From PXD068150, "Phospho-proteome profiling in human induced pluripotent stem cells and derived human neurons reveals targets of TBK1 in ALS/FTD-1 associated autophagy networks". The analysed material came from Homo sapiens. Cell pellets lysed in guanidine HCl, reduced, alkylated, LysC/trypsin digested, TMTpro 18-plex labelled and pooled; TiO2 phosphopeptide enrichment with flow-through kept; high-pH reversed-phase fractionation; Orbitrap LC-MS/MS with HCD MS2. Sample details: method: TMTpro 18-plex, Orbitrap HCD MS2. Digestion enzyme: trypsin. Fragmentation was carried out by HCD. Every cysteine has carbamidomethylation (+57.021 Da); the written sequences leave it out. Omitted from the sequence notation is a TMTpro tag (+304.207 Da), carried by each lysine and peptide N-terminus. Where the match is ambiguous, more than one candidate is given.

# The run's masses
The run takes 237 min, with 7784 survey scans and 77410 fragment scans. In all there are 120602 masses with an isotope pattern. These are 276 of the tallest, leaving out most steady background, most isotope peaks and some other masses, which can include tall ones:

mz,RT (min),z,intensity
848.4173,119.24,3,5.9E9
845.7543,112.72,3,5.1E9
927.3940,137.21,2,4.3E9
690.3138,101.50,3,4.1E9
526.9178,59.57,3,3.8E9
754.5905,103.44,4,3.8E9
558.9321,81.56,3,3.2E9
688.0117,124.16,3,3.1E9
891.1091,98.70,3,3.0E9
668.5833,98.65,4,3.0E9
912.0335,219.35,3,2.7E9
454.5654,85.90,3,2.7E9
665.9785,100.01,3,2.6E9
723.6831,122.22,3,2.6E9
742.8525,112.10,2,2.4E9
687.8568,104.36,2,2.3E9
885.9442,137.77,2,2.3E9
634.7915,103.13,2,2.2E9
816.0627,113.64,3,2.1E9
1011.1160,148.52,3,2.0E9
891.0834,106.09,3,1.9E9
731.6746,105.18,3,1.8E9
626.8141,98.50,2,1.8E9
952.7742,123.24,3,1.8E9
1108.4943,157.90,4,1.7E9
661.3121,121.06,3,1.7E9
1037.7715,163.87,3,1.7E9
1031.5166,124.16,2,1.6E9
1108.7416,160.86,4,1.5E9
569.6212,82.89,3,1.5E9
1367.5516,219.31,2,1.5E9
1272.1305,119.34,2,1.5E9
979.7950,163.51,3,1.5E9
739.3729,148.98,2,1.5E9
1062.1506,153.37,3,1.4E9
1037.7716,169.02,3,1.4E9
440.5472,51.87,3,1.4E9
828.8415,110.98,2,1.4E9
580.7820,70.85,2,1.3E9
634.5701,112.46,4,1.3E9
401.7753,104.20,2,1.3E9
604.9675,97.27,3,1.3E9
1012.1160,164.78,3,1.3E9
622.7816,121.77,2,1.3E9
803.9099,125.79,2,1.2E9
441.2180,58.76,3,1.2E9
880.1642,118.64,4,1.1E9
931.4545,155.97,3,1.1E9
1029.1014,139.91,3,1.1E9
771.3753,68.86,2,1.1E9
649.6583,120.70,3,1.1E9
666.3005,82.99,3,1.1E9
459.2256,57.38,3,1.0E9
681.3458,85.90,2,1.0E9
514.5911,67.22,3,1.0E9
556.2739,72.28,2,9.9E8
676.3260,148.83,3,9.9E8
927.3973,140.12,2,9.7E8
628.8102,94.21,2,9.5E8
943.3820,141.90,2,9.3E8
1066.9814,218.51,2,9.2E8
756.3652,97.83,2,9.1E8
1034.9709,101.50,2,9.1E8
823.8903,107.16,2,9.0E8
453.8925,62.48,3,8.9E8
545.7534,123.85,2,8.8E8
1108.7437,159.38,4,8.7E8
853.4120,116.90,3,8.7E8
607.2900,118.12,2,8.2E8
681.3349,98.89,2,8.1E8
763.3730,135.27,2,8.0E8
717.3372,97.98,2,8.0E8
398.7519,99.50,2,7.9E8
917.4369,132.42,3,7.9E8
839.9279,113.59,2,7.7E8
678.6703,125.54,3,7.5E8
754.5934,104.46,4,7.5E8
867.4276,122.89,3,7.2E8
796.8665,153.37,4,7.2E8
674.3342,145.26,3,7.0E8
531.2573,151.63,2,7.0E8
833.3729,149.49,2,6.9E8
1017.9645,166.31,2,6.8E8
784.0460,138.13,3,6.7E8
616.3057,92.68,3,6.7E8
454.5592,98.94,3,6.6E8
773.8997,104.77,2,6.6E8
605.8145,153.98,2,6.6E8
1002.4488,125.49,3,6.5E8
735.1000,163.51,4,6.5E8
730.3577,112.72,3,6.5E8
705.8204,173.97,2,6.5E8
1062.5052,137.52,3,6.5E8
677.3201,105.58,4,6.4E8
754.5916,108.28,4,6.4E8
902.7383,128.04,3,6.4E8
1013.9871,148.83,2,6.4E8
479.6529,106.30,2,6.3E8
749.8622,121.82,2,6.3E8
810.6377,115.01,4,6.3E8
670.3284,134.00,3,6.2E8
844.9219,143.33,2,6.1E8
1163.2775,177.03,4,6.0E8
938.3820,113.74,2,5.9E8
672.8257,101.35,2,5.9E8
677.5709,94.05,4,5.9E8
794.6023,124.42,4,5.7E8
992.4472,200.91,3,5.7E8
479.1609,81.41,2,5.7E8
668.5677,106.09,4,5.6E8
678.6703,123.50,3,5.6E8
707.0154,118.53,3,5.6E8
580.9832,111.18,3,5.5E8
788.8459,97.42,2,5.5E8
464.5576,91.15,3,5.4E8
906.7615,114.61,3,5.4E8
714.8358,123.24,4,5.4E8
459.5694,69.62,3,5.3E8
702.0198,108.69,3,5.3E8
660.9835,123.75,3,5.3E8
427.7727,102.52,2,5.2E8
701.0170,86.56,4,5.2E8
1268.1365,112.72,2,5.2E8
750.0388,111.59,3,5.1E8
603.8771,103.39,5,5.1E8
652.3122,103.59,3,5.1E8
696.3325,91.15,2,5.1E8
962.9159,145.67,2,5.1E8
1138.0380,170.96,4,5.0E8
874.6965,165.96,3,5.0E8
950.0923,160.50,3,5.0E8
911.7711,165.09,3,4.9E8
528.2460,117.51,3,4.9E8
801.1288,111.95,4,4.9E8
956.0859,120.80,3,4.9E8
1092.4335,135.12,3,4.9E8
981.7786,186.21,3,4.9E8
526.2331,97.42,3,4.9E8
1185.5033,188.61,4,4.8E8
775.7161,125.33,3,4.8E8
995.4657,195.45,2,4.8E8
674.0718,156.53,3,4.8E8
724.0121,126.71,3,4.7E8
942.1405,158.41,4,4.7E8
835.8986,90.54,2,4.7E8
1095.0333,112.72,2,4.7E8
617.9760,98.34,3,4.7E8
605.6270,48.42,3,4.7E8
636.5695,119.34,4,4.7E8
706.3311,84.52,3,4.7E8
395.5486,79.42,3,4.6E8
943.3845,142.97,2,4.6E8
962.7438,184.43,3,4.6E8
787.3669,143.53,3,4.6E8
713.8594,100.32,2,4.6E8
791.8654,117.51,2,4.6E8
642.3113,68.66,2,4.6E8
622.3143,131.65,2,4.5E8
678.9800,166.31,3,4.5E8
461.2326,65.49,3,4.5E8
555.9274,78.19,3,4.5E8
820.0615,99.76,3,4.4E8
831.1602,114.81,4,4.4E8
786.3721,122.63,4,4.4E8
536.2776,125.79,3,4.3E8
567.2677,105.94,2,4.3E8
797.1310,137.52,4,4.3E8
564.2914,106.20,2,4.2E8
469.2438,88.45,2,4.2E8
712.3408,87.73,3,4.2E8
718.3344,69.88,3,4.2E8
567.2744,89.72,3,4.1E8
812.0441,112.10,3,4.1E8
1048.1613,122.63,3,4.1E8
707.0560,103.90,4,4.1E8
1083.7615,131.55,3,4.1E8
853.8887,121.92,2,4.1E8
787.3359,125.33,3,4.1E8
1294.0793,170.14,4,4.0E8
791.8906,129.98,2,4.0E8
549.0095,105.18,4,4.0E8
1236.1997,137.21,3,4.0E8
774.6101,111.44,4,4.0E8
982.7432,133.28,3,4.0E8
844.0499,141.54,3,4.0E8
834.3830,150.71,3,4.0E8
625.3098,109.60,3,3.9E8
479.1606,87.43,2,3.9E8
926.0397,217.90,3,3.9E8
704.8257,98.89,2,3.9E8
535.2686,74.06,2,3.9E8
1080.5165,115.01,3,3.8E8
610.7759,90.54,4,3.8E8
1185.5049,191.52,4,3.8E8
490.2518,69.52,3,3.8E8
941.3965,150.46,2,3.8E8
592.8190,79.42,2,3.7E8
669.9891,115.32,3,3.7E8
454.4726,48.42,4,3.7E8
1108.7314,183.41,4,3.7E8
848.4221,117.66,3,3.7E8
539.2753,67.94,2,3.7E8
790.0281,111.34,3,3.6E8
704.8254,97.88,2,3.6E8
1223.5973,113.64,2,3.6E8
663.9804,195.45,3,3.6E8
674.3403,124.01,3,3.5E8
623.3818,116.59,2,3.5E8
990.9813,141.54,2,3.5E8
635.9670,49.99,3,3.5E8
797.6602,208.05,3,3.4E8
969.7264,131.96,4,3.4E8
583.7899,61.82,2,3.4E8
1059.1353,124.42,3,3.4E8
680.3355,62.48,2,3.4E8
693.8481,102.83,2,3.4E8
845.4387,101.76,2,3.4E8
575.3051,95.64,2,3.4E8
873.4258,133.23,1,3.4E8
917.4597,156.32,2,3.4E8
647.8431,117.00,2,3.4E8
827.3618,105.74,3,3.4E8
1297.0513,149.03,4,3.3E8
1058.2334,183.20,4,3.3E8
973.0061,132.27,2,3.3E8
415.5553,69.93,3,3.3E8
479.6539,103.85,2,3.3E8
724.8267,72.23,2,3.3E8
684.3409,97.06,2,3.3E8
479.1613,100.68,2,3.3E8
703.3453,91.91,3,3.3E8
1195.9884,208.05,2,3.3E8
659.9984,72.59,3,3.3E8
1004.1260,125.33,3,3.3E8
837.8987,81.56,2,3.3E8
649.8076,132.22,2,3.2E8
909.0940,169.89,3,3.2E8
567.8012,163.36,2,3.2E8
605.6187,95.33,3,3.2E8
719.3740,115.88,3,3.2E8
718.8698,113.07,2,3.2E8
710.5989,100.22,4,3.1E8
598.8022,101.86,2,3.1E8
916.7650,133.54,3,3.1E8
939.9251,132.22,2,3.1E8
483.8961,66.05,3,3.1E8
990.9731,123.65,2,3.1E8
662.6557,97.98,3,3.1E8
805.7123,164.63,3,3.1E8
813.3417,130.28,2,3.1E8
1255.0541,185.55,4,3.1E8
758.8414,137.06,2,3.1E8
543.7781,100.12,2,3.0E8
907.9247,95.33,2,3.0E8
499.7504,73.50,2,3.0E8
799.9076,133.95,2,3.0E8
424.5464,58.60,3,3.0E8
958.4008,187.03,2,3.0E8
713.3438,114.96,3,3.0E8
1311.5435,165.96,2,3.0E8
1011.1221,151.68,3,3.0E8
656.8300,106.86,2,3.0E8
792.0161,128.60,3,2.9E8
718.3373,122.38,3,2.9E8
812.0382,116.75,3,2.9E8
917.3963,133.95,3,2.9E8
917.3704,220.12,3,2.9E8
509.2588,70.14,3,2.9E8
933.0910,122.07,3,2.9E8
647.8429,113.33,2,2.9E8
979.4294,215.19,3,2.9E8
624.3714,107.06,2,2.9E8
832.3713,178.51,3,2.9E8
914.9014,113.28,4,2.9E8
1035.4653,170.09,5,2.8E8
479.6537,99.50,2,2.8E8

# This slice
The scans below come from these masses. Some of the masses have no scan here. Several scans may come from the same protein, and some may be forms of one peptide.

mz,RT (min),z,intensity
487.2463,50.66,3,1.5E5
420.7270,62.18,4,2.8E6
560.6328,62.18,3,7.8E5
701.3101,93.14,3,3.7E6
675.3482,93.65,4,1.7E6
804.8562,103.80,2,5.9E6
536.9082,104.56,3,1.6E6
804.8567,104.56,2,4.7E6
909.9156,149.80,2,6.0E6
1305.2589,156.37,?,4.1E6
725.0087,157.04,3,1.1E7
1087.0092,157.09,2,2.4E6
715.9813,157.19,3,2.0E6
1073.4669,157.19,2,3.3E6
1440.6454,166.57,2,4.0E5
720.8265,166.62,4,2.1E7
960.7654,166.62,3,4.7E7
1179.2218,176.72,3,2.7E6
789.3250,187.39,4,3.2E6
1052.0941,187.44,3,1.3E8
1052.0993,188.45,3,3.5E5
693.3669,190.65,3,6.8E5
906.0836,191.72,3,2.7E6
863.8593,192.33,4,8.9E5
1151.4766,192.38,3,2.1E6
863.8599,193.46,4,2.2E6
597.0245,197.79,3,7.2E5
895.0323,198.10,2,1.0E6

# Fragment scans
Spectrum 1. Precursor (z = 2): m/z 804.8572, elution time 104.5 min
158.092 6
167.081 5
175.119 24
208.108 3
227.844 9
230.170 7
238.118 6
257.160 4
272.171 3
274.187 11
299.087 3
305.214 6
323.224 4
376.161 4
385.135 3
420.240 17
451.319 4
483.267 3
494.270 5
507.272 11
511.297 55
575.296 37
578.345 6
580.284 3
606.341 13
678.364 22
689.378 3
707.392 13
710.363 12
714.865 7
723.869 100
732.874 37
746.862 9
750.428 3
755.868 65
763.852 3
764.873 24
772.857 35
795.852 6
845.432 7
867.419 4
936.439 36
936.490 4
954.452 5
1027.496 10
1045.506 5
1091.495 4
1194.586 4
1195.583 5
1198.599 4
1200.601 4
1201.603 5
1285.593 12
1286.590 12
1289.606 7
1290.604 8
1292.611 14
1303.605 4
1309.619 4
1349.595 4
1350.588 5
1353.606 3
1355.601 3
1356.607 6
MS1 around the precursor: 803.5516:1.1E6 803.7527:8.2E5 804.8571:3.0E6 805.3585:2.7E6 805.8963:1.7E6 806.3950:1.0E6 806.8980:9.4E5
Fragment matches:
  175.12 y1
  274.19 y2
  575.30 y5
  420.24 b1
  507.27 b2
  606.34 b3
  707.39 b4
  867.42 b5
  158.09 y1-NH3
  257.16 y2-NH3
  511.30 y5-CH4SO
  1091.50 y10-H3PO4
  689.38 b4-H2O
  936.44 b6-H3PO4
  578.35 a3
  755.87 p-H3PO4++
  772.86 p-CH4SO++
  795.85 p-H2O++
  305.21 intact tag
Best hit: DSVTCS[Phospho]PGM[Oxidation]VR [0.99]
From: DnaJ homolog subfamily C member 1 (DNAJC1, Q96KC8)

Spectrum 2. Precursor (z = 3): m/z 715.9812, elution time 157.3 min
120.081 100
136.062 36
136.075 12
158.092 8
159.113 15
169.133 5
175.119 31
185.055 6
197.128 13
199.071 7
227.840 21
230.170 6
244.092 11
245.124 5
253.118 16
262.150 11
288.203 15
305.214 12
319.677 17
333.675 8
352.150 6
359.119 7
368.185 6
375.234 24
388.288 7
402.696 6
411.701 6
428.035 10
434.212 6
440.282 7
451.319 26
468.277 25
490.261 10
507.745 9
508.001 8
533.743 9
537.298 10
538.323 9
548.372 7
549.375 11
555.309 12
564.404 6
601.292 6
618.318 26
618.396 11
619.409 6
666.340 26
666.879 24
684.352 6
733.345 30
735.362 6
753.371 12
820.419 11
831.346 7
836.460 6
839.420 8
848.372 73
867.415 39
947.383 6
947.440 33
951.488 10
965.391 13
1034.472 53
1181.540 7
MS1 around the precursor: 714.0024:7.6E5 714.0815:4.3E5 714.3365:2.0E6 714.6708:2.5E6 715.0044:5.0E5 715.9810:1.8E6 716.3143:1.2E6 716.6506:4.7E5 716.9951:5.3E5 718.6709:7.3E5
Fragment matches:
  175.12 y1
  262.15 y2
  375.23 y3
  490.26 y4
  618.32 y5
  733.35 y6
  848.37 y7
  947.44 y8
  1034.47 y9
  1181.54 y10
  468.28 b1
  555.31 b2
  684.35 b3
  965.39 b5
  158.09 y1-NH3
  245.12 y2-NH3
  601.29 y5-NH3
  831.35 y7-NH3
  537.30 b2-H2O
  666.34 b3-H2O
  753.37 b4-H3PO4
  867.42 b5-H3PO4
  947.38 b5-H2O
  440.28 a1
  244.09 int DQ
  359.12 int DDQ
  120.08 imm(F)
  136.08 imm(Y)
  305.21 intact tag
Best hit: YSES[Phospho]NFSVDDQDLSR [0.90]; YS[Phospho]ESNFSVDDQDLSR [0.10]
From: Brefeldin A-inhibited guanine nucleotide-exchange protein 3 (ARFGEF3, Q5TH69)

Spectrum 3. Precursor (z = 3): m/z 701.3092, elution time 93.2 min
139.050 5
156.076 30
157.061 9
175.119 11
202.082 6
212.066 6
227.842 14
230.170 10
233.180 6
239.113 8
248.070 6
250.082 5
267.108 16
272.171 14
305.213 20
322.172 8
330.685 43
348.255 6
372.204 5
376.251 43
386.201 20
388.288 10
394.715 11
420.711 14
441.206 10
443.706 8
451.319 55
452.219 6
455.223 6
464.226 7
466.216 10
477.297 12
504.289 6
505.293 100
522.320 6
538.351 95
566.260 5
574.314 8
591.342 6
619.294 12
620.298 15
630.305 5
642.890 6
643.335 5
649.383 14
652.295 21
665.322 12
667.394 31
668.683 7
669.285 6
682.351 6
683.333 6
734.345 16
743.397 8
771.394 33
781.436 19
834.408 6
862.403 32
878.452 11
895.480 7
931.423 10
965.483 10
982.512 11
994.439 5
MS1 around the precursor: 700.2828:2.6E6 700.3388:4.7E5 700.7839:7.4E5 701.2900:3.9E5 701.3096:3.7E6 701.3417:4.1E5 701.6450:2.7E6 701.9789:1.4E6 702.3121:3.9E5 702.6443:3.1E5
Fragment matches:
  451.32 y1
  538.35 y2
  667.39 y3
  781.44 y4
  895.48 y5
  982.51 y6
  376.25 b1
  505.29 b2
  665.32 b3
  649.38 y3-H2O
  878.45 y5-NH3
  965.48 y6-NH3
  734.35 b4-H3PO4
  862.40 b5-H3PO4
  348.26 a1
  477.30 a2
  202.08 int SN
  248.07 int CS
  305.21 intact tag
Best hit: AECS[Phospho]QCSNNESK [0.99]
From: MORC family CW-type zinc finger protein 3 (MORC3, Q14149)

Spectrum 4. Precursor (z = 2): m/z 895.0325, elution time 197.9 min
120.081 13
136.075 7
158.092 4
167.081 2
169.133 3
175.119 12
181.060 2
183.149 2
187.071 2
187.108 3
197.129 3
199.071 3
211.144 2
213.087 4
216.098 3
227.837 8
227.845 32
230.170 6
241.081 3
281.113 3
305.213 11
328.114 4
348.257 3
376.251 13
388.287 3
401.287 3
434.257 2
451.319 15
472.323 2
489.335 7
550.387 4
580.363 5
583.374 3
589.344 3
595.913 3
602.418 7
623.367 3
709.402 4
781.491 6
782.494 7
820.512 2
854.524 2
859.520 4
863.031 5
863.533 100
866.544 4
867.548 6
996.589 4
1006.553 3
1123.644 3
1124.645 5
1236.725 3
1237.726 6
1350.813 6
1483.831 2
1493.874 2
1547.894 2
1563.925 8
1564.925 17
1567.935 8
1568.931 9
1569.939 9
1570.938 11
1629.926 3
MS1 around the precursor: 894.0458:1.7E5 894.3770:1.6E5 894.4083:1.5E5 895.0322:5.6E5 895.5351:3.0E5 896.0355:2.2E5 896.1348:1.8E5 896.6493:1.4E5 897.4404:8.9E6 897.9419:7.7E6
Fragment matches:
  175.12 y1
  401.29 y3
  472.32 y4
  376.25 b1
  489.34 b2
  602.42 b3
  859.52 b5
  1006.55 b6
  158.09 y1-NH3
  866.54 y8-CH4SO
  1123.64 y10-CH4SO
  1236.73 y11-CH4SO
  348.26 a1
  863.03 p-CH4SO++
  305.21 intact tag
Best hit: ALLQEM[Oxidation]PLTALLR [0.90]
From: RNA-binding protein RO60 (RO60, P10155)

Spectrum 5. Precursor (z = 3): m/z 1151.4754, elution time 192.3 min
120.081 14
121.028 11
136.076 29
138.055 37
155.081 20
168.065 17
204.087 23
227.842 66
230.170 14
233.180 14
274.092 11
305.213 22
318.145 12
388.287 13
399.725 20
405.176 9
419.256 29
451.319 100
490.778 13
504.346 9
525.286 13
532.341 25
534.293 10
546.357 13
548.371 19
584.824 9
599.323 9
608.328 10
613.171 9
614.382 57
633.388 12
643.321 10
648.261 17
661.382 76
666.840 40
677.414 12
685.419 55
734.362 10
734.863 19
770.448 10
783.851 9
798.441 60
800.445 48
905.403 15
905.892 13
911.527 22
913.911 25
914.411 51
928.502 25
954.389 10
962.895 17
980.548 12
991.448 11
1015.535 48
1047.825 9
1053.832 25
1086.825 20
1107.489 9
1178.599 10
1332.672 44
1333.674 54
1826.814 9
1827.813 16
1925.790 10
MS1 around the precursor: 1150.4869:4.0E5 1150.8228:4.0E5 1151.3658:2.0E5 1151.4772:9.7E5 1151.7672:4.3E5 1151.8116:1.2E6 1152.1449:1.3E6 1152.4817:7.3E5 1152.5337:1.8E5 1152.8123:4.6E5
Fragment matches:
  451.32 y1
  614.38 y2
  685.42 y3
  800.45 y4
  928.50 y5
  1015.54 y6
  1178.60 y7
  1332.67 y9
  666.84 y9++
  419.26 b1
  532.34 b2
  661.38 b3
  798.44 b4
  399.73 b4++
  911.53 b5
  980.55 b6-H3PO4
  490.78 b6-H3PO4++
  534.29 b7-H3PO4++
  504.35 a2
  633.39 a3
  770.45 a4
  155.08 int PG
  318.15 int PGY
  405.18 int PGYS
  648.26 int PGYSQD
  120.08 imm(F)
  136.08 imm(Y)
  305.21 intact tag
  1333.67 y9 13C
Best hit: NLEHLS[Phospho]SFS[Phospho]S[Phospho]DEDDPGYSQDAYK [0.75]; NLEHLS[Phospho]S[Phospho]FS[Phospho]SDEDDPGYSQDAYK [0.10]; NLEHLS[Phospho]S[Phospho]FSS[Phospho]DEDDPGYSQDAYK [0.10]
From: Glutamine and serine-rich protein 1 (QSER1, Q2KHR3)

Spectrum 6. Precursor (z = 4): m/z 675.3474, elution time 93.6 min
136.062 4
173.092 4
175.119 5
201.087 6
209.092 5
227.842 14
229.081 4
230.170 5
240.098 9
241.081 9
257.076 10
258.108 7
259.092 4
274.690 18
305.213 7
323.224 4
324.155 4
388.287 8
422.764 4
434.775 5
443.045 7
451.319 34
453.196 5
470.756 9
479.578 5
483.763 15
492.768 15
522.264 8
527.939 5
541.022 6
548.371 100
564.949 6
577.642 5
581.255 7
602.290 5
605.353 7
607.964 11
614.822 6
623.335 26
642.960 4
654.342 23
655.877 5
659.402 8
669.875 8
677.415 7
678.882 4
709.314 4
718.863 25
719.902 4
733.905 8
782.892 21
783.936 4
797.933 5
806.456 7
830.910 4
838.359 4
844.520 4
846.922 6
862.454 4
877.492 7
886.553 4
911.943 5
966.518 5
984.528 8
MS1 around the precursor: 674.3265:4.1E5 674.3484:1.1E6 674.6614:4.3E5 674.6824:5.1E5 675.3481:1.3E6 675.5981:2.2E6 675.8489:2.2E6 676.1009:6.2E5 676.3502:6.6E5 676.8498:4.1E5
Fragment matches:
  451.32 y1
  548.37 y2
  274.69 y2++
  677.42 y3
  806.46 y4
  877.49 y5
  984.53 b5
  492.77 b5++
  654.34 b8++
  718.86 b9++
  479.58 b9+++
  782.89 b10++
  522.26 b10+++
  846.92 b11++
  564.95 b11+++
  607.96 b12+++
  659.40 y3-H2O
  886.55 b5-H3PO4
  966.52 b5-H2O
  483.76 b5-H2O++
  605.35 b8-H3PO4++
  669.88 b9-H3PO4++
  733.91 b10-H3PO4++
  797.93 b11-H3PO4++
  862.45 b12-H3PO4++
  173.09 int EA-CO
  201.09 int EA
  240.10 int EQ-H2O
  241.08 int EE-H2O
  258.11 int EQ
  259.09 int EE
  324.16 int PPE
  453.20 int PPEE
  581.26 int PPEEQ
  709.31 int PPEEQQ
  305.21 intact tag
Best hit: RRS[Phospho]VTPPEEQQEAEEPK [0.55]; RRSVT[Phospho]PPEEQQEAEEPK [0.45]
From: M-phase inducer phosphatase 2 (CDC25B, P30305)

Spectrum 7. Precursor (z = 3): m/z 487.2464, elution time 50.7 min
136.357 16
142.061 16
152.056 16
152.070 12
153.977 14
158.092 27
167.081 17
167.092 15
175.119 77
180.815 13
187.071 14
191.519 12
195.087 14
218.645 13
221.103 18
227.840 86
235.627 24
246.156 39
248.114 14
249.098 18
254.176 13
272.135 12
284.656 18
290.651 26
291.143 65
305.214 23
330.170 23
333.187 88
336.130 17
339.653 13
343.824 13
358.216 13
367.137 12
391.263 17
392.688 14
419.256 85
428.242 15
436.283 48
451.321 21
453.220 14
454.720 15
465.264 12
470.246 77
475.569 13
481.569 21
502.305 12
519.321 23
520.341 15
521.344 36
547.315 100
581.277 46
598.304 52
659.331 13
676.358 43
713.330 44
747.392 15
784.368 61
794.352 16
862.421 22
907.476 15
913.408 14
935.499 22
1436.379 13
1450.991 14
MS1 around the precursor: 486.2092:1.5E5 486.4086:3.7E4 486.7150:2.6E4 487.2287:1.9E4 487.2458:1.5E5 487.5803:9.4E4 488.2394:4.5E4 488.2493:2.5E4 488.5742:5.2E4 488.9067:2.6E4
Fragment matches:
  175.12 y1
  246.16 y2
  333.19 y3
  470.25 y4
  235.63 y4++
  598.30 y5
  713.33 y6
  784.37 y7
  392.69 y7++
  913.41 y8
  419.26 b1
  547.32 b2
  676.36 b3
  747.39 b4
  862.42 b5
  158.09 y1-NH3
  453.22 y4-NH3
  581.28 y5-NH3
  290.65 y5-H2O++
  291.14 y5-NH3++
  659.33 b3-NH3
  391.26 a1
  519.32 a2
  481.57 p-NH3+++
  187.07 int AD
  305.21 intact tag
Best hit: NQEADQHSAR [0.99]
From: Brefeldin A-inhibited guanine nucleotide-exchange protein 3 (ARFGEF3, Q5TH69)

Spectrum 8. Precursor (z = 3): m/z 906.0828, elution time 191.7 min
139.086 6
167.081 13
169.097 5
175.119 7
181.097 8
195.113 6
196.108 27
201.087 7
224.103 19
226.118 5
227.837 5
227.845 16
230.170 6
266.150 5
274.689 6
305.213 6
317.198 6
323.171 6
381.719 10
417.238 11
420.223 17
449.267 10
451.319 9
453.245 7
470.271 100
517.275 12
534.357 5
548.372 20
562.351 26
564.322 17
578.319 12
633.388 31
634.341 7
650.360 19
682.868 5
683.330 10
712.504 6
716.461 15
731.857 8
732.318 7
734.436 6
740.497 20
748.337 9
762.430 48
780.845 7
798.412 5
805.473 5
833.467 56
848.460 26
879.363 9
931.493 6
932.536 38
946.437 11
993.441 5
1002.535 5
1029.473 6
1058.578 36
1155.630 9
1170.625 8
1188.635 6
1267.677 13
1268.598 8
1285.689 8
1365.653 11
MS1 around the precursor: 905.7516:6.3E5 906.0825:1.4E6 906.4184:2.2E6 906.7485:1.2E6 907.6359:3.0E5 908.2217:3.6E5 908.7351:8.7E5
Fragment matches:
  175.12 y1
  470.27 y4
  748.34 y6
  946.44 y8
  732.32 y13++
  780.85 y14++
  449.27 b2
  562.35 b3
  633.39 b4
  762.43 b5
  833.47 b6
  932.54 b7
  453.25 y4-NH3
  650.36 y6-H3PO4
  848.46 y8-H3PO4
  1029.47 y9-H3PO4
  1268.60 y12-H3PO4
  1365.65 y13-H3PO4
  683.33 y13-H3PO4++
  731.86 y14-H3PO4++
  993.44 y19-H3PO4++
  1058.58 b9-H3PO4
  1155.63 b10-H3PO4
  534.36 a3
  734.44 a5
  805.47 a6
  169.10 int PA
  195.11 int PP
  201.09 int AE
  266.15 int PPA
  305.21 intact tag
Best hit: GSLAEAVGS[Phospho]PPPAAT[Phospho]PTPT[Phospho]PPTR [0.95]
From: Epsin-1 (EPN1, Q9Y6I3)

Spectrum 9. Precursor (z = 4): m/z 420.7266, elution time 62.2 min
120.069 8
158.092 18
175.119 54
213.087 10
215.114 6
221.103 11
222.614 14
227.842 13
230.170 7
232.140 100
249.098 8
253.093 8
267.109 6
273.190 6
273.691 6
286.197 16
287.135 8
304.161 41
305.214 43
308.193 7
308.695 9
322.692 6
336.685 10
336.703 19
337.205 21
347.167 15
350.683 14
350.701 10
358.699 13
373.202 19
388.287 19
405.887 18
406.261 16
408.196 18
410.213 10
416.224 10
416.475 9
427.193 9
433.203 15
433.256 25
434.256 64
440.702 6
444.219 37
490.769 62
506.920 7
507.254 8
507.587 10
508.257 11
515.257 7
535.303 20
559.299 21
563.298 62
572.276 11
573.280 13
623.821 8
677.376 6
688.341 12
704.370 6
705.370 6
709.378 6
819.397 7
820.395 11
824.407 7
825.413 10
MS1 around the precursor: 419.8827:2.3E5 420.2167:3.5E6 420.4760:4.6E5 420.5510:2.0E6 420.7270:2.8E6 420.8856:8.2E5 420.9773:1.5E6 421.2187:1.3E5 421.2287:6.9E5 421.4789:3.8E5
Fragment matches:
  175.12 y1
  304.16 y2
  433.20 y3
  433.26 y4++
  490.77 y5++
  559.30 y6++
  373.20 y6+++
  623.82 y7++
  434.26 b1
  563.30 b2
  350.68 b3++
  408.20 b4++
  158.09 y1-NH3
  287.14 y2-NH3
  406.26 a1
  535.30 a2
  249.10 int EH-H2O
  253.09 int HD
  267.11 int EH
  677.38 int DKE
  305.21 intact tag
Best hit: EEHDKEER [0.99]
From: Epsin-1 (EPN1, Q9Y6I3)

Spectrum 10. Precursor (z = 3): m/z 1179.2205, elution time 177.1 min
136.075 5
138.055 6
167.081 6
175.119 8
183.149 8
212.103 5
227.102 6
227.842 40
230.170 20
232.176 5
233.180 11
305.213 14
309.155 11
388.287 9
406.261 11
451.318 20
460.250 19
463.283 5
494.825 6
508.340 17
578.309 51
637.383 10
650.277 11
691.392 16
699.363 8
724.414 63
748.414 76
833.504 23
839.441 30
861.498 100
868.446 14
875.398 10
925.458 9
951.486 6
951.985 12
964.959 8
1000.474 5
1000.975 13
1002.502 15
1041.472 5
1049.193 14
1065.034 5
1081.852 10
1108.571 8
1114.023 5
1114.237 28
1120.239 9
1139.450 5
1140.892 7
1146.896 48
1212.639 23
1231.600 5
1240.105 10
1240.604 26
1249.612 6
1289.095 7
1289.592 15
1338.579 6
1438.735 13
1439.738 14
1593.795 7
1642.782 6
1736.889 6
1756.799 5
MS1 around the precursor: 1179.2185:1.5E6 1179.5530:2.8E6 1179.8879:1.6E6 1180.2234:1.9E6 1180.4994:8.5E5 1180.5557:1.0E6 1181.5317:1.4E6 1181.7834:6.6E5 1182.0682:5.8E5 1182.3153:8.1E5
Fragment matches:
  451.32 y1
  508.34 y2
  637.38 y3
  724.41 y4
  406.26 b1
  463.28 b2
  578.31 b3
  691.39 b4
  748.41 b5
  861.50 b6
  868.45 b14-H3PO4++
  1000.47 b16-H3PO4++
  833.50 a6
  309.16 int PPN
  650.28 int PPNPED
  136.08 imm(Y)
  305.21 intact tag
  1000.98 b16-H3PO4++ 13C
Best hit: TGDLGIPPNPEDRS[Phospho]PS[Phospho]PEPIYNSEGK via the M+1 peak [0.85]; other [0.15]
From: Splicing factor 1 (SF1, Q15637)

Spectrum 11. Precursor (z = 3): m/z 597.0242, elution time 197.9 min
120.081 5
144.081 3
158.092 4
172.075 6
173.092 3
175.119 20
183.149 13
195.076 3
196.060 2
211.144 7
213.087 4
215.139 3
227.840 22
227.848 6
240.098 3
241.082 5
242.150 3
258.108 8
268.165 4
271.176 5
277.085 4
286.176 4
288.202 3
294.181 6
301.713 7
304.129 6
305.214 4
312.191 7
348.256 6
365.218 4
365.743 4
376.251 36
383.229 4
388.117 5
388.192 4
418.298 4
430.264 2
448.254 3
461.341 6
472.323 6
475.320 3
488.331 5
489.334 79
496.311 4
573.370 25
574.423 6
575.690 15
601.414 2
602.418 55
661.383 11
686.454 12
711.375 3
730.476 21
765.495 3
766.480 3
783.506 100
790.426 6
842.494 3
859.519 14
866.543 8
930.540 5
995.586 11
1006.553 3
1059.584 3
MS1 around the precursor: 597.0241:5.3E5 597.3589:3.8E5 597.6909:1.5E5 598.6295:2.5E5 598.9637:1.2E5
Same neutral mass as scan 4, at another charge and at about the same time. Recurring here: that scan's b1, b2, b3, b5, b6, y1 and y4.
Fragment matches:
  175.12 y1
  288.20 y2
  472.32 y4
  573.37 y5
  686.45 y6
  783.51 y7
  930.54 y8
  1059.58 y9
  376.25 b1
  489.33 b2
  602.42 b3
  730.48 b4
  859.52 b5
  1006.55 b6
  158.09 y1-NH3
  271.18 y2-NH3
  765.50 y7-H2O
  766.48 y7-NH3
  866.54 y8-CH4SO
  995.59 y9-CH4SO
  842.49 b5-NH3
  348.26 a1
  461.34 a2
  574.42 a3
  575.69 p-CH4SO+++
  173.09 int TA
  183.15 int PL-CO
  211.14 int PL
  215.14 int LT
  240.10 int QE-H2O
  242.15 int LQ
  258.11 int QE
  268.17 int LTA-H2O
  277.09 int EM[Oxidation]
  286.18 int LTA
  294.18 int PLT-H2O
  312.19 int PLT
  383.23 int PLTA
  496.31 int PLTAL
  305.21 intact tag
Best hit: ALLQEM[Oxidation]PLTALLR [0.99]
From: RNA-binding protein RO60 (RO60, P10155)

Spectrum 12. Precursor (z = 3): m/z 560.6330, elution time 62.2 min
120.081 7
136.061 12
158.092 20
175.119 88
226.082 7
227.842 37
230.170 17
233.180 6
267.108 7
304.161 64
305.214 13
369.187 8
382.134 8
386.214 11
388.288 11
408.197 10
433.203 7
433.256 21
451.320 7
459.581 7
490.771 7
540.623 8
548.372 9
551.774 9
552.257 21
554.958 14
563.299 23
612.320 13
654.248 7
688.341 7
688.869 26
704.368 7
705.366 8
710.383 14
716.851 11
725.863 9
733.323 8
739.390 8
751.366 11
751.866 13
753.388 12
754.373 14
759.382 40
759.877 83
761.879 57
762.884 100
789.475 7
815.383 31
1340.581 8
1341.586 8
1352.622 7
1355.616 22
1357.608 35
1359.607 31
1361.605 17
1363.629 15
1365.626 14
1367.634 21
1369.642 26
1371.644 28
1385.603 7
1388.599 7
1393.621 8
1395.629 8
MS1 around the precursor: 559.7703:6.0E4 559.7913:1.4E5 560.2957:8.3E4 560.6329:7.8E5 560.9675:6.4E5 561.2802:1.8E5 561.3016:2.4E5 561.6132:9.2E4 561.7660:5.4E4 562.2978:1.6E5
The same neutral mass as scan 9, at another charge and at about the same time. Recurring here: that scan's b2, b4++, y1, y2, y3, y4++ and y5++.
Fragment matches:
  175.12 y1
  304.16 y2
  433.20 y3
  433.26 y4++
  490.77 y5++
  563.30 b2
  815.38 b4
  408.20 b4++
  688.87 b6++
  753.39 b7++
  158.09 y1-NH3
  554.96 p-NH3+++
  382.13 int EHD
  305.21 intact tag
Best hit: EEHDKEER [0.99]
From: Epsin-1 (EPN1, Q9Y6I3)

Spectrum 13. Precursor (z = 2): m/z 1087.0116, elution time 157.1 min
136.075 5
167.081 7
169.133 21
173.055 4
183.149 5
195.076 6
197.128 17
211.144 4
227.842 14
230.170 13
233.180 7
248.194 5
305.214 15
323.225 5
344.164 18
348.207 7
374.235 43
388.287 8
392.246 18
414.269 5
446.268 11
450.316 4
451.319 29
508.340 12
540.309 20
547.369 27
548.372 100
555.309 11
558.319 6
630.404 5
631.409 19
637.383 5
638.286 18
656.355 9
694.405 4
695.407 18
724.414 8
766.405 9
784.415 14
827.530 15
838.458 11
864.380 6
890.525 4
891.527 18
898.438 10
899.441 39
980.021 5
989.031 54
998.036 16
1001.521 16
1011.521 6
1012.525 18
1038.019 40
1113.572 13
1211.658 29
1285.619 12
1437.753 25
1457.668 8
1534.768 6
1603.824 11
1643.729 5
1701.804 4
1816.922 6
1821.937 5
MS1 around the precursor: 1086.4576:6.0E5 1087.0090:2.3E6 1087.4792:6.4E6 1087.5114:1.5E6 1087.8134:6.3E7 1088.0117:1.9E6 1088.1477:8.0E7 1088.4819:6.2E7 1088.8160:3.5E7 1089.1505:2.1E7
Fragment matches:
  451.32 y1
  508.34 y2
  637.38 y3
  724.41 y4
  838.46 y5
  1001.52 y6
  1211.66 y8
  1437.75 y10
  1701.80 y12
  1603.82 y12-H3PO4
  638.29 b3-H3PO4
  864.38 b5-H3PO4
  1038.02 p-H3PO4++
  136.08 imm(Y)
  305.21 intact tag
Best hit: S[Phospho]PS[Phospho]PEPIYNSEGK [0.99]
From: Splicing factor 1 (SF1, Q15637)

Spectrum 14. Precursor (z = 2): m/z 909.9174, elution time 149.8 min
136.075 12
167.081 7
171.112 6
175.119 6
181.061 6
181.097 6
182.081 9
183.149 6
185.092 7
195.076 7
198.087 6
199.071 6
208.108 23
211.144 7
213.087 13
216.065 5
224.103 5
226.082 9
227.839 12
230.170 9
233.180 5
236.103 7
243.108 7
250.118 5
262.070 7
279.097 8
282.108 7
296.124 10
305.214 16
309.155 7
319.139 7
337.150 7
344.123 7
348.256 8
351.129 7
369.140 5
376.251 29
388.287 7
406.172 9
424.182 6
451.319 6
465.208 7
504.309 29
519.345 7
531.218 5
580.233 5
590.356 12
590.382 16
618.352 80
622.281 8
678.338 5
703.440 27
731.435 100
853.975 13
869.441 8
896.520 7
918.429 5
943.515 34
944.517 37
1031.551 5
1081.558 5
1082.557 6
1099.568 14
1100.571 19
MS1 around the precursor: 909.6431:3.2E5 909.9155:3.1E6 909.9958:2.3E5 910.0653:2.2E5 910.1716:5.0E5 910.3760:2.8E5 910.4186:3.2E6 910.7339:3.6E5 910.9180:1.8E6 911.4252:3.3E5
Fragment matches:
  182.08 y1
  296.12 y2
  424.18 y3
  622.28 y5
  376.25 b1
  504.31 b2
  618.35 b3
  731.44 b4
  943.52 b6
  279.10 y2-NH3
  406.17 y3-H2O
  1099.57 b8-H3PO4
  348.26 a1
  590.36 a3
  703.44 a4
  183.15 int LP-CO
  185.09 int PD-CO
  211.14 int LP
  213.09 int PD
  243.11 int QN
  136.08 imm(Y)
  305.21 intact tag
  944.52 b6 13C
  1100.57 b8-H3PO4 13C
Best hit: AQNLPDSS[Phospho]PTQNY [0.80]; AQNLPDS[Phospho]SPTQNY [0.20]
From: Glutamine and serine-rich protein 1 (QSER1, Q2KHR3)

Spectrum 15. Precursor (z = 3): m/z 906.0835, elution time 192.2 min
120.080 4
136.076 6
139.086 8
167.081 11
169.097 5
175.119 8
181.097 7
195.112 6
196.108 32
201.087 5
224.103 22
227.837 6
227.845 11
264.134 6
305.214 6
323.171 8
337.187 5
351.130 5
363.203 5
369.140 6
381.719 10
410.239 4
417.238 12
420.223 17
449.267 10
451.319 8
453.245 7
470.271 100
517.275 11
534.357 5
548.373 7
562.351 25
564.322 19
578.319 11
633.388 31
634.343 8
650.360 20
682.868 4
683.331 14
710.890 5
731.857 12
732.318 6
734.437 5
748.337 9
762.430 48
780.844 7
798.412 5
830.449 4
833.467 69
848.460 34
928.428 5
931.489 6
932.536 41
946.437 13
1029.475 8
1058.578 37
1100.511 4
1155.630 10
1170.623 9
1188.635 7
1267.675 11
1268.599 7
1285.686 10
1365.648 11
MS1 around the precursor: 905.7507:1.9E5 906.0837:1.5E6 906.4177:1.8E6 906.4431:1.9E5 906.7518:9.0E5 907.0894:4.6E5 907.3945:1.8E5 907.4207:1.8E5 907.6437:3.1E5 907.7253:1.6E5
Same precursor as scan 8. The peaks in common include that scan's b6, b7, y1, y4, y6, y8, y13++ and y14++.
Fragment matches:
  175.12 y1
  470.27 y4
  748.34 y6
  946.44 y8
  732.32 y13++
  780.84 y14++
  449.27 b2
  562.35 b3
  633.39 b4
  762.43 b5
  833.47 b6
  932.54 b7
  453.25 y4-NH3
  650.36 y6-H3PO4
  848.46 y8-H3PO4
  928.43 y8-H2O
  1029.48 y9-H3PO4
  1100.51 y10-H3PO4
  1268.60 y12-H3PO4
  1365.65 y13-H3PO4
  683.33 y13-H3PO4++
  731.86 y14-H3PO4++
  1058.58 b9-H3PO4
  1155.63 b10-H3PO4
  534.36 a3
  734.44 a5
  169.10 int PA
  195.11 int PP
  201.09 int AE
  337.19 int PPAA
  363.20 int PPPA
  305.21 intact tag
Best hit: GSLAEAVGS[Phospho]PPPAAT[Phospho]PTPT[Phospho]PPTR [0.98]
From: Epsin-1 (EPN1, Q9Y6I3)

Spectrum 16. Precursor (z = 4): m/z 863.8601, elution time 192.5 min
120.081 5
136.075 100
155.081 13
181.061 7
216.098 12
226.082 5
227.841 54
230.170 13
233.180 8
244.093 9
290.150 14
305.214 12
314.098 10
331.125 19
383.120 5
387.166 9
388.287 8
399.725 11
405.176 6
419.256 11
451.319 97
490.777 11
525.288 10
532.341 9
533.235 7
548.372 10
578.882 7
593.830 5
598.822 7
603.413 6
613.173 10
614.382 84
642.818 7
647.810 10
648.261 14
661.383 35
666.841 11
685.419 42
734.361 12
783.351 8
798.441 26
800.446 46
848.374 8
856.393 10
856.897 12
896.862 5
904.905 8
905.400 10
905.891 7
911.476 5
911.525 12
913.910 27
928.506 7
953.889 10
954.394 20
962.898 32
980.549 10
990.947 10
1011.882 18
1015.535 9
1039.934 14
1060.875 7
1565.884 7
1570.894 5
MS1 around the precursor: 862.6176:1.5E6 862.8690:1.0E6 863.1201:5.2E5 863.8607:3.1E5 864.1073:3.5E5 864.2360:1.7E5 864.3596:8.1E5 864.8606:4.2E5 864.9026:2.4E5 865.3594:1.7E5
Fragment matches:
  451.32 y1
  614.38 y2
  685.42 y3
  800.45 y4
  928.51 y5
  1015.54 y6
  666.84 y9++
  419.26 b1
  532.34 b2
  661.38 b3
  798.44 b4
  399.73 b4++
  911.53 b5
  1060.88 b14++
  911.48 y5-NH3
  980.55 b6-H3PO4
  490.78 b6-H3PO4++
  647.81 b8-H3PO4++
  896.86 b12-H3PO4++
  1011.88 b14-H3PO4++
  155.08 int PG
  216.10 int SQ
  244.09 int QD
  331.13 int SQD
  405.18 int PGYS
  533.24 int PGYSQ
  648.26 int PGYSQD
  120.08 imm(F)
  136.08 imm(Y)
  305.21 intact tag
Best hit: NLEHLS[Phospho]S[Phospho]FSS[Phospho]DEDDPGYSQDAYK [0.50]; NLEHLS[Phospho]S[Phospho]FS[Phospho]SDEDDPGYSQDAYK [0.45]
From: Glutamine and serine-rich protein 1 (QSER1, Q2KHR3)

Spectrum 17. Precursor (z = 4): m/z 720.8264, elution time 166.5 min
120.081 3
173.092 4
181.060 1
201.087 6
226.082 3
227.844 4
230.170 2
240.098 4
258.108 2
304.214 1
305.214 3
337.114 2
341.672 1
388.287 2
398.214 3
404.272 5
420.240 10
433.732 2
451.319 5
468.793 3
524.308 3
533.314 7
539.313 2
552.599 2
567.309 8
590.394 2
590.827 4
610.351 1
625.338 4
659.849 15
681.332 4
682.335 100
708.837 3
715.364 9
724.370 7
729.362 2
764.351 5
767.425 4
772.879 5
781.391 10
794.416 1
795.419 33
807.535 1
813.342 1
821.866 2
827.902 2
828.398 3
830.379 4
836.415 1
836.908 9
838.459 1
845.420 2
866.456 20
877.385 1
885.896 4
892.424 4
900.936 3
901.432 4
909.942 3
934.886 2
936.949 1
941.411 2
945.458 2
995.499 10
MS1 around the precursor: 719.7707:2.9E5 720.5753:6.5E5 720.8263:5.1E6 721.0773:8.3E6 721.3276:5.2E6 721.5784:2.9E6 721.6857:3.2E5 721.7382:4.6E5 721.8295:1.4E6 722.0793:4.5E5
Fragment matches:
  451.32 y1
  304.21 y2++
  807.54 y4
  404.27 y4++
  468.79 y5++
  533.31 y6++
  590.83 y7++
  420.24 b1
  567.31 b2
  682.34 b3
  795.42 b4
  866.46 b5
  995.50 b6
  590.39 y2-NH3
  524.31 y6-H2O++
  625.34 y8-H3PO4++
  708.84 y9-H3PO4++
  813.34 y10-H2O++
  830.38 y11-H3PO4++
  934.89 y12-NH3++
  539.31 a2
  767.43 a4
  838.46 a5
  173.09 int AE-CO
  201.09 int AE
  240.10 int EQ-H2O
  258.11 int EQ
  120.08 imm(F)
  305.21 intact tag
Best hit: DFDIAEQNES[Phospho]S[Phospho]DEESLRK [0.99]
From: DnaJ homolog subfamily C member 1 (DNAJC1, Q96KC8)

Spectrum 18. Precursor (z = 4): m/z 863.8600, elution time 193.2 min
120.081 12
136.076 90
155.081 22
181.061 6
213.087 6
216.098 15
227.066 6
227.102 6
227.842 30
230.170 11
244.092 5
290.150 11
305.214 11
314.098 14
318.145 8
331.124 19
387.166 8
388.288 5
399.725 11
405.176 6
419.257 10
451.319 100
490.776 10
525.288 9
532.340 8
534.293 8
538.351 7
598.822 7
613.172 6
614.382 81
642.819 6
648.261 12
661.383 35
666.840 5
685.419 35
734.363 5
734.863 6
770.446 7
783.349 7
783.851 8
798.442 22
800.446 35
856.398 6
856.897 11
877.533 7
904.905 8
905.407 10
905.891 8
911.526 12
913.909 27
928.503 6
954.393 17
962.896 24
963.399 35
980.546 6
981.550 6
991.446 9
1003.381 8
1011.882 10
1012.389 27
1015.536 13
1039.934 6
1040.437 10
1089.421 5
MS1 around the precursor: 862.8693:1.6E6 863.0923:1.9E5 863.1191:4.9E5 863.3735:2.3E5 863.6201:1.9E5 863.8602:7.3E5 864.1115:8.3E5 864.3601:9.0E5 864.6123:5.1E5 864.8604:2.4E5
Fragment matches:
  451.32 y1
  614.38 y2
  685.42 y3
  800.45 y4
  928.50 y5
  1015.54 y6
  666.84 y9++
  419.26 b1
  532.34 b2
  661.38 b3
  798.44 b4
  399.73 b4++
  911.53 b5
  980.55 b6-H3PO4
  490.78 b6-H3PO4++
  534.29 b7-H3PO4++
  1011.88 b14-H3PO4++
  770.45 a4
  155.08 int PG
  213.09 int DP
  216.10 int SQ
  244.09 int QD
  318.15 int PGY
  331.12 int SQD
  405.18 int PGYS
  648.26 int PGYSQD
  120.08 imm(F)
  136.08 imm(Y)
  305.21 intact tag
  981.55 b6-H3PO4 13C
Best hit: NLEHLS[Phospho]SFS[Phospho]S[Phospho]DEDDPGYSQDAYK [0.70]; NLEHLS[Phospho]S[Phospho]FS[Phospho]SDEDDPGYSQDAYK [0.10]; NLEHLS[Phospho]S[Phospho]FSS[Phospho]DEDDPGYSQDAYK [0.10]; NLEHLSS[Phospho]FS[Phospho]S[Phospho]DEDDPGYSQDAYK [0.05]
From: Glutamine and serine-rich protein 1 (QSER1, Q2KHR3)

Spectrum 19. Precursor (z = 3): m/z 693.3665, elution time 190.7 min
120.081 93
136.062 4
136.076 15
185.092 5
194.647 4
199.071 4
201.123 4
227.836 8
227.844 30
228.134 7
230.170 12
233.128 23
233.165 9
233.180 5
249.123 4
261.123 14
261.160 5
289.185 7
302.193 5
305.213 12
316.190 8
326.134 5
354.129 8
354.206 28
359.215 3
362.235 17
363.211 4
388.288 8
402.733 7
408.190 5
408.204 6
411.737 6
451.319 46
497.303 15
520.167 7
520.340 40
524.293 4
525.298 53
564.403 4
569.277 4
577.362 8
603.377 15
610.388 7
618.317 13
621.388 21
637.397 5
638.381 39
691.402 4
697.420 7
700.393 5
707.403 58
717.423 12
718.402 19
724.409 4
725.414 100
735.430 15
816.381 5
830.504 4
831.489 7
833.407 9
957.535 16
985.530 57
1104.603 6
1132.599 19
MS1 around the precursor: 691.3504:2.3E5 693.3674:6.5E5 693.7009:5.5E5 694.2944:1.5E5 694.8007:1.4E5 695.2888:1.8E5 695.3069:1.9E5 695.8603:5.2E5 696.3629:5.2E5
Fragment matches:
  451.32 y1
  618.32 y2
  833.41 y4
  362.24 b1
  525.30 b2
  638.38 b3
  725.41 b4
  985.53 b6
  1132.60 b7
  520.34 y2-H3PO4
  621.39 y3-H3PO4
  735.43 y4-H3PO4
  816.38 y4-NH3
  408.20 y4-H2O++
  707.40 b4-H2O
  497.30 a2
  610.39 a3
  697.42 a4
  957.54 a6
  1104.60 a7
  185.09 int SP
  201.12 int IS
  228.13 int IN
  233.13 int PY-CO
  233.17 int FI-CO
  261.12 int PY
  261.16 int FI
  408.19 int PYF
  120.08 imm(F)
  136.08 imm(Y)
  305.21 intact tag
Best hit: GYISPYFINTS[Phospho]K [0.99]
From: 60 kDa heat shock protein, mitochondrial (HSPD1, P10809)

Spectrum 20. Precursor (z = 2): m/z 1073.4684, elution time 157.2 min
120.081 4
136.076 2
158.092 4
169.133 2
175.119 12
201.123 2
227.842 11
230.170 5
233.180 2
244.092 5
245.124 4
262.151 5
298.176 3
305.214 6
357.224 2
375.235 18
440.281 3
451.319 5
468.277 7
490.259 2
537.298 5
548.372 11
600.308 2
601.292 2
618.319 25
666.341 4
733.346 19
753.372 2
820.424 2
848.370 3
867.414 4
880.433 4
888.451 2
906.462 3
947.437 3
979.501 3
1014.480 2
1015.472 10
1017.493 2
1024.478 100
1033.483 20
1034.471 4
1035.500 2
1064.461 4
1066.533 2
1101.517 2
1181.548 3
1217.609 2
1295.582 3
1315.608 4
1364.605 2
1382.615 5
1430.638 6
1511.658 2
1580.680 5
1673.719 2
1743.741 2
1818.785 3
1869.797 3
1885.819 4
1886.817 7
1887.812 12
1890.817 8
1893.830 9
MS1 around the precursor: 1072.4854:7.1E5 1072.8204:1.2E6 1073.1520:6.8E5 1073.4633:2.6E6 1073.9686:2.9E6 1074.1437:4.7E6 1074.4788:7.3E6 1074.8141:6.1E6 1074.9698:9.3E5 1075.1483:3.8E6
Same neutral mass as scan 2, in a different charge state and at about the same time. A modification may sit on another residue here, which would move the fragments between the two sites. Recurring here: scan 2's y3, y4, y5, y6, y7, y8, y9 and y10.
Fragment matches:
  175.12 y1
  262.15 y2
  375.24 y3
  490.26 y4
  618.32 y5
  733.35 y6
  848.37 y7
  947.44 y8
  1034.47 y9
  1181.55 y10
  1295.58 y11
  1382.62 y12
  1511.66 y13
  468.28 b1
  158.09 y1-NH3
  245.12 y2-NH3
  357.22 y3-H2O
  600.31 y5-H2O
  601.29 y5-NH3
  1364.61 y12-H2O
  1580.68 y14-H3PO4
  537.30 b2-H3PO4
  666.34 b3-H3PO4
  753.37 b4-H3PO4
  867.41 b5-H3PO4
  1014.48 b6-H3PO4
  1101.52 b7-H3PO4
  1315.61 b9-H3PO4
  1430.64 b10-H3PO4
  1673.72 b12-H3PO4
  440.28 a1
  1024.48 p-H3PO4++
  1064.46 p-H2O++
  201.12 int LS
  244.09 int DQ
  120.08 imm(F)
  136.08 imm(Y)
  305.21 intact tag
Best hit: YS[Phospho]ESNFSVDDQDLSR [0.99]
From: Brefeldin A-inhibited guanine nucleotide-exchange protein 3 (ARFGEF3, Q5TH69)

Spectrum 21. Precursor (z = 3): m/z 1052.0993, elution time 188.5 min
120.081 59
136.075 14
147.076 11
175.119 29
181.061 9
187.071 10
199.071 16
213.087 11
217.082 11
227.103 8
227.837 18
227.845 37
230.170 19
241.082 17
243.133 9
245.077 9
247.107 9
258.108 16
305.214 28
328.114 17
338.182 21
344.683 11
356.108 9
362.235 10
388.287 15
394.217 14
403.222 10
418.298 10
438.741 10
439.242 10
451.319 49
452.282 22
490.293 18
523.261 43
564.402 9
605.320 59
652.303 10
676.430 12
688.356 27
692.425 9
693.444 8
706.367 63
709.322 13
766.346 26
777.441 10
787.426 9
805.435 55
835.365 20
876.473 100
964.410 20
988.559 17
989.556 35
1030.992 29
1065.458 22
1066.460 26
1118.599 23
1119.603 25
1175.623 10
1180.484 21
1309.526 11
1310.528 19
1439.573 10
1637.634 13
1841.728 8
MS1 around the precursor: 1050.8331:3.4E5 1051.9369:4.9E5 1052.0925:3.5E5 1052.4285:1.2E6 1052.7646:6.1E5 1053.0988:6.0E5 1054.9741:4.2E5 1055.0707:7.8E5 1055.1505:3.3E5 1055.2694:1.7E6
Fragment matches:
  175.12 y1
  338.18 y2
  523.26 y4
  652.30 y5
  709.32 y6
  766.35 y7
  362.24 b1
  490.29 b2
  605.32 b3
  706.37 b4
  805.44 b5
  876.47 b6
  989.56 b7
  1118.60 b8
  1175.62 b9
  835.37 y8-H3PO4
  964.41 y9-H3PO4
  1065.46 y10-H3PO4
  1180.48 y11-H3PO4
  1309.53 y12-H3PO4
  688.36 b4-H2O
  787.43 b5-H2O
  777.44 a5
  187.07 int EG
  199.07 int DT-H2O
  217.08 int DT
  243.13 int IE
  245.08 int DE
  120.08 imm(F)
  136.08 imm(Y)
  305.21 intact tag
  1066.46 y10-H3PO4 13C
  1119.60 b8 13C
Best hit: GQDTVAIEGFT[Phospho]DEEDTES[Phospho]GGEGQYR [0.98]
From: Glutamine and serine-rich protein 1 (QSER1, Q2KHR3)

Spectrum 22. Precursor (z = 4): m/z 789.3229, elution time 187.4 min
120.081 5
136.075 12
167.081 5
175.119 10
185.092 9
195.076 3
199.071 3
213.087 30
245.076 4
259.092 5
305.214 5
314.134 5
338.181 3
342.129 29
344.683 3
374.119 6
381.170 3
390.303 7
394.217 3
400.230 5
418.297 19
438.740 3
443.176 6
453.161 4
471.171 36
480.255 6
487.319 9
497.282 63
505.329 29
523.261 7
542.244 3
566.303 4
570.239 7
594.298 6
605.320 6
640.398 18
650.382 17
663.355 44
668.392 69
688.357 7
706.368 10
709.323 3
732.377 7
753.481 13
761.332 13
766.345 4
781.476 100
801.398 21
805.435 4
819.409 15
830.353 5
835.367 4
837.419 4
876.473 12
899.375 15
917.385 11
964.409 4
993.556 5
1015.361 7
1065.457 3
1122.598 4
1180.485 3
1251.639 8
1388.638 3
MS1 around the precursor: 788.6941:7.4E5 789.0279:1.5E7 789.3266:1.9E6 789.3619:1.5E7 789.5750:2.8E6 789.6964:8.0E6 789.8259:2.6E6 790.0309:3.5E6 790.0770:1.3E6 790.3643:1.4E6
The same neutral mass as scan 21, in a different charge state. Shared peaks include that scan's b4, b5, b6, y1, y2, y4, y6 and y7.
Fragment matches:
  175.12 y1
  338.18 y2
  523.26 y4
  709.32 y6
  766.35 y7
  605.32 b3
  706.37 b4
  805.44 b5
  876.47 b6
  835.37 y8-H3PO4
  964.41 y9-H3PO4
  1065.46 y10-H3PO4
  1180.49 y11-H3PO4
  688.36 b4-H2O
  120.08 imm(F)
  136.08 imm(Y)
  305.21 intact tag
Best hit: GQDTVAIEGFT[Phospho]DEEDTES[Phospho]GGEGQYR [0.85]; other [0.15]
From: Glutamine and serine-rich protein 1 (QSER1, Q2KHR3)

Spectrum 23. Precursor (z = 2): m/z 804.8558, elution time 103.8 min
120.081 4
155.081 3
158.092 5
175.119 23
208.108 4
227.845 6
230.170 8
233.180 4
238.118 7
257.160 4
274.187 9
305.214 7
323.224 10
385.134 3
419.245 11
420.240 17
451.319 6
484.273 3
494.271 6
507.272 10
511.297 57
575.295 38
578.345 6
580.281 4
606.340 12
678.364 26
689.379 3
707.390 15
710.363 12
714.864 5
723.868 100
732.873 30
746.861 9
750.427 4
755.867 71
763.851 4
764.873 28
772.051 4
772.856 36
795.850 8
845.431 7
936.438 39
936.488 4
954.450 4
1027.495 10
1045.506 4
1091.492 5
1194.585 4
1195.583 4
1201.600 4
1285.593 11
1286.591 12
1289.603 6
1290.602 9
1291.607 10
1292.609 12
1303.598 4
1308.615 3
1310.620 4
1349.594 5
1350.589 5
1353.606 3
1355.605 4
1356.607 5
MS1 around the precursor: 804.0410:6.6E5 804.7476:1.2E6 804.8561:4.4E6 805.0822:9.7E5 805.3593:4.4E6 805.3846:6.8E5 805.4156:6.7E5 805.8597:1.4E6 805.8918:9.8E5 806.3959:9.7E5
The same precursor as scan 1. The peaks in common include scan 1's b1, b2, b3, b4, y1, y2 and y5.
Fragment matches:
  175.12 y1
  274.19 y2
  575.30 y5
  420.24 b1
  507.27 b2
  606.34 b3
  707.39 b4
  158.09 y1-NH3
  257.16 y2-NH3
  511.30 y5-CH4SO
  1091.49 y10-H3PO4
  689.38 b4-H2O
  936.44 b6-H3PO4
  578.35 a3
  755.87 p-H3PO4++
  772.86 p-CH4SO++
  795.85 p-H2O++
  305.21 intact tag
Best hit: DSVTCS[Phospho]PGM[Oxidation]VR [0.99]
From: DnaJ homolog subfamily C member 1 (DNAJC1, Q96KC8)

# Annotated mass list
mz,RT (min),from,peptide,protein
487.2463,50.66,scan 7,NQEADQHSAR,ARFGEF3
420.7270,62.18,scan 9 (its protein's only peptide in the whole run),EEHDKEER,EPN1 (rests on one peptide)
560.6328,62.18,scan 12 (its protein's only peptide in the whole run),EEHDKEER,EPN1 (rests on one peptide)
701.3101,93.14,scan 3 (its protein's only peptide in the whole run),AECS[Phospho]QCSNNESK,MORC3 (rests on one peptide)
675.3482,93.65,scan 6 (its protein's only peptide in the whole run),RRS[Phospho]VTPPEEQQEAEEPK (site uncertain),CDC25B (rests on one peptide)
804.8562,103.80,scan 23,DSVTCS[Phospho]PGM[Oxidation]VR,DNAJC1
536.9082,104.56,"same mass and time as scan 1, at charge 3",DSVTCS[Phospho]PGM[Oxidation]VR,DNAJC1
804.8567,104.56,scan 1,DSVTCS[Phospho]PGM[Oxidation]VR,DNAJC1
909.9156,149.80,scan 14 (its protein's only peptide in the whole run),AQNLPDSS[Phospho]PTQNY (site uncertain),QSER1 (rests on one peptide)
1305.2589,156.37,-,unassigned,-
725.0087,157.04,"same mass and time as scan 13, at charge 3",S[Phospho]PS[Phospho]PEPIYNSEGK,SF1
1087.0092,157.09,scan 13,S[Phospho]PS[Phospho]PEPIYNSEGK,SF1
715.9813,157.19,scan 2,YSES[Phospho]NFSVDDQDLSR (site uncertain),ARFGEF3
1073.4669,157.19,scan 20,YS[Phospho]ESNFSVDDQDLSR,ARFGEF3
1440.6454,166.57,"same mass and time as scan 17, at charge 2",DFDIAEQNES[Phospho]S[Phospho]DEESLRK,DNAJC1
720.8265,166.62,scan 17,DFDIAEQNES[Phospho]S[Phospho]DEESLRK,DNAJC1
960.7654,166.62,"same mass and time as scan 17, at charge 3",DFDIAEQNES[Phospho]S[Phospho]DEESLRK,DNAJC1
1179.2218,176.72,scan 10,TGDLGIPPNPEDRS[Phospho]PS[Phospho]PEPIYNSEGK via the M+1 peak,SF1
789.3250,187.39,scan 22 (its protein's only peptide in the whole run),GQDTVAIEGFT[Phospho]DEEDTES[Phospho]GGEGQYR,QSER1 (rests on one peptide)
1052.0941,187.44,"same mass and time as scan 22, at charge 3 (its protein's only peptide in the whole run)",GQDTVAIEGFT[Phospho]DEEDTES[Phospho]GGEGQYR,QSER1 (rests on one peptide)
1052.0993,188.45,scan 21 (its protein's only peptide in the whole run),GQDTVAIEGFT[Phospho]DEEDTES[Phospho]GGEGQYR,QSER1 (rests on one peptide)
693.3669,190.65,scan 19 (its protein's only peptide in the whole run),GYISPYFINTS[Phospho]K,HSPD1 (rests on one peptide)
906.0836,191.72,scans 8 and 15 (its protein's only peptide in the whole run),GSLAEAVGS[Phospho]PPPAAT[Phospho]PTPT[Phospho]PPTR,EPN1 (rests on one peptide)
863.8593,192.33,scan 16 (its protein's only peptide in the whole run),NLEHLS[Phospho]S[Phospho]FSS[Phospho]DEDDPGYSQDAYK (site uncertain),QSER1 (rests on one peptide)
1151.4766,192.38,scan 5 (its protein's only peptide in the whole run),NLEHLS[Phospho]SFS[Phospho]S[Phospho]DEDDPGYSQDAYK (site uncertain),QSER1 (rests on one peptide)
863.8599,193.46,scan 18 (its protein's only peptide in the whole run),NLEHLS[Phospho]SFS[Phospho]S[Phospho]DEDDPGYSQDAYK (site uncertain),QSER1 (rests on one peptide)
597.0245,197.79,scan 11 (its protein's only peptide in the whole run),ALLQEM[Oxidation]PLTALLR,RO60 (rests on one peptide)
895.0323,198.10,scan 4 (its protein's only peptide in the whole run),ALLQEM[Oxidation]PLTALLR,RO60 (rests on one peptide)

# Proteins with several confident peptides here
- Scans 1, 17 and 23: 2 peptides of DnaJ homolog subfamily C member 1 (DNAJC1, Q96KC8). These scans cover residues 376-386 and 470-487 of its 554 residues.
- Scans 2, 7 and 20: 2 peptides of Brefeldin A-inhibited guanine nucleotide-exchange protein 3 (ARFGEF3, Q5TH69). These scans cover residues 591-605 and 665-674 of its 2177 residues.
- Scans 5, 14, 16, 18, 21 and 22: 3 peptides of Glutamine and serine-rich protein 1 (QSER1, Q2KHR3). These scans cover residues 481-493, 1222-1244 and 1331-1355 of its 1735 residues.
- Scans 8, 9, 12 and 15: 2 peptides of Epsin-1 (EPN1, Q9Y6I3). These scans cover residues 222-229 and 446-468 of its 576 residues.
- Scans 10 and 13: 2 peptides of Splicing factor 1 (SF1, Q15637). These scans cover residues 67-92 of its 639 residues.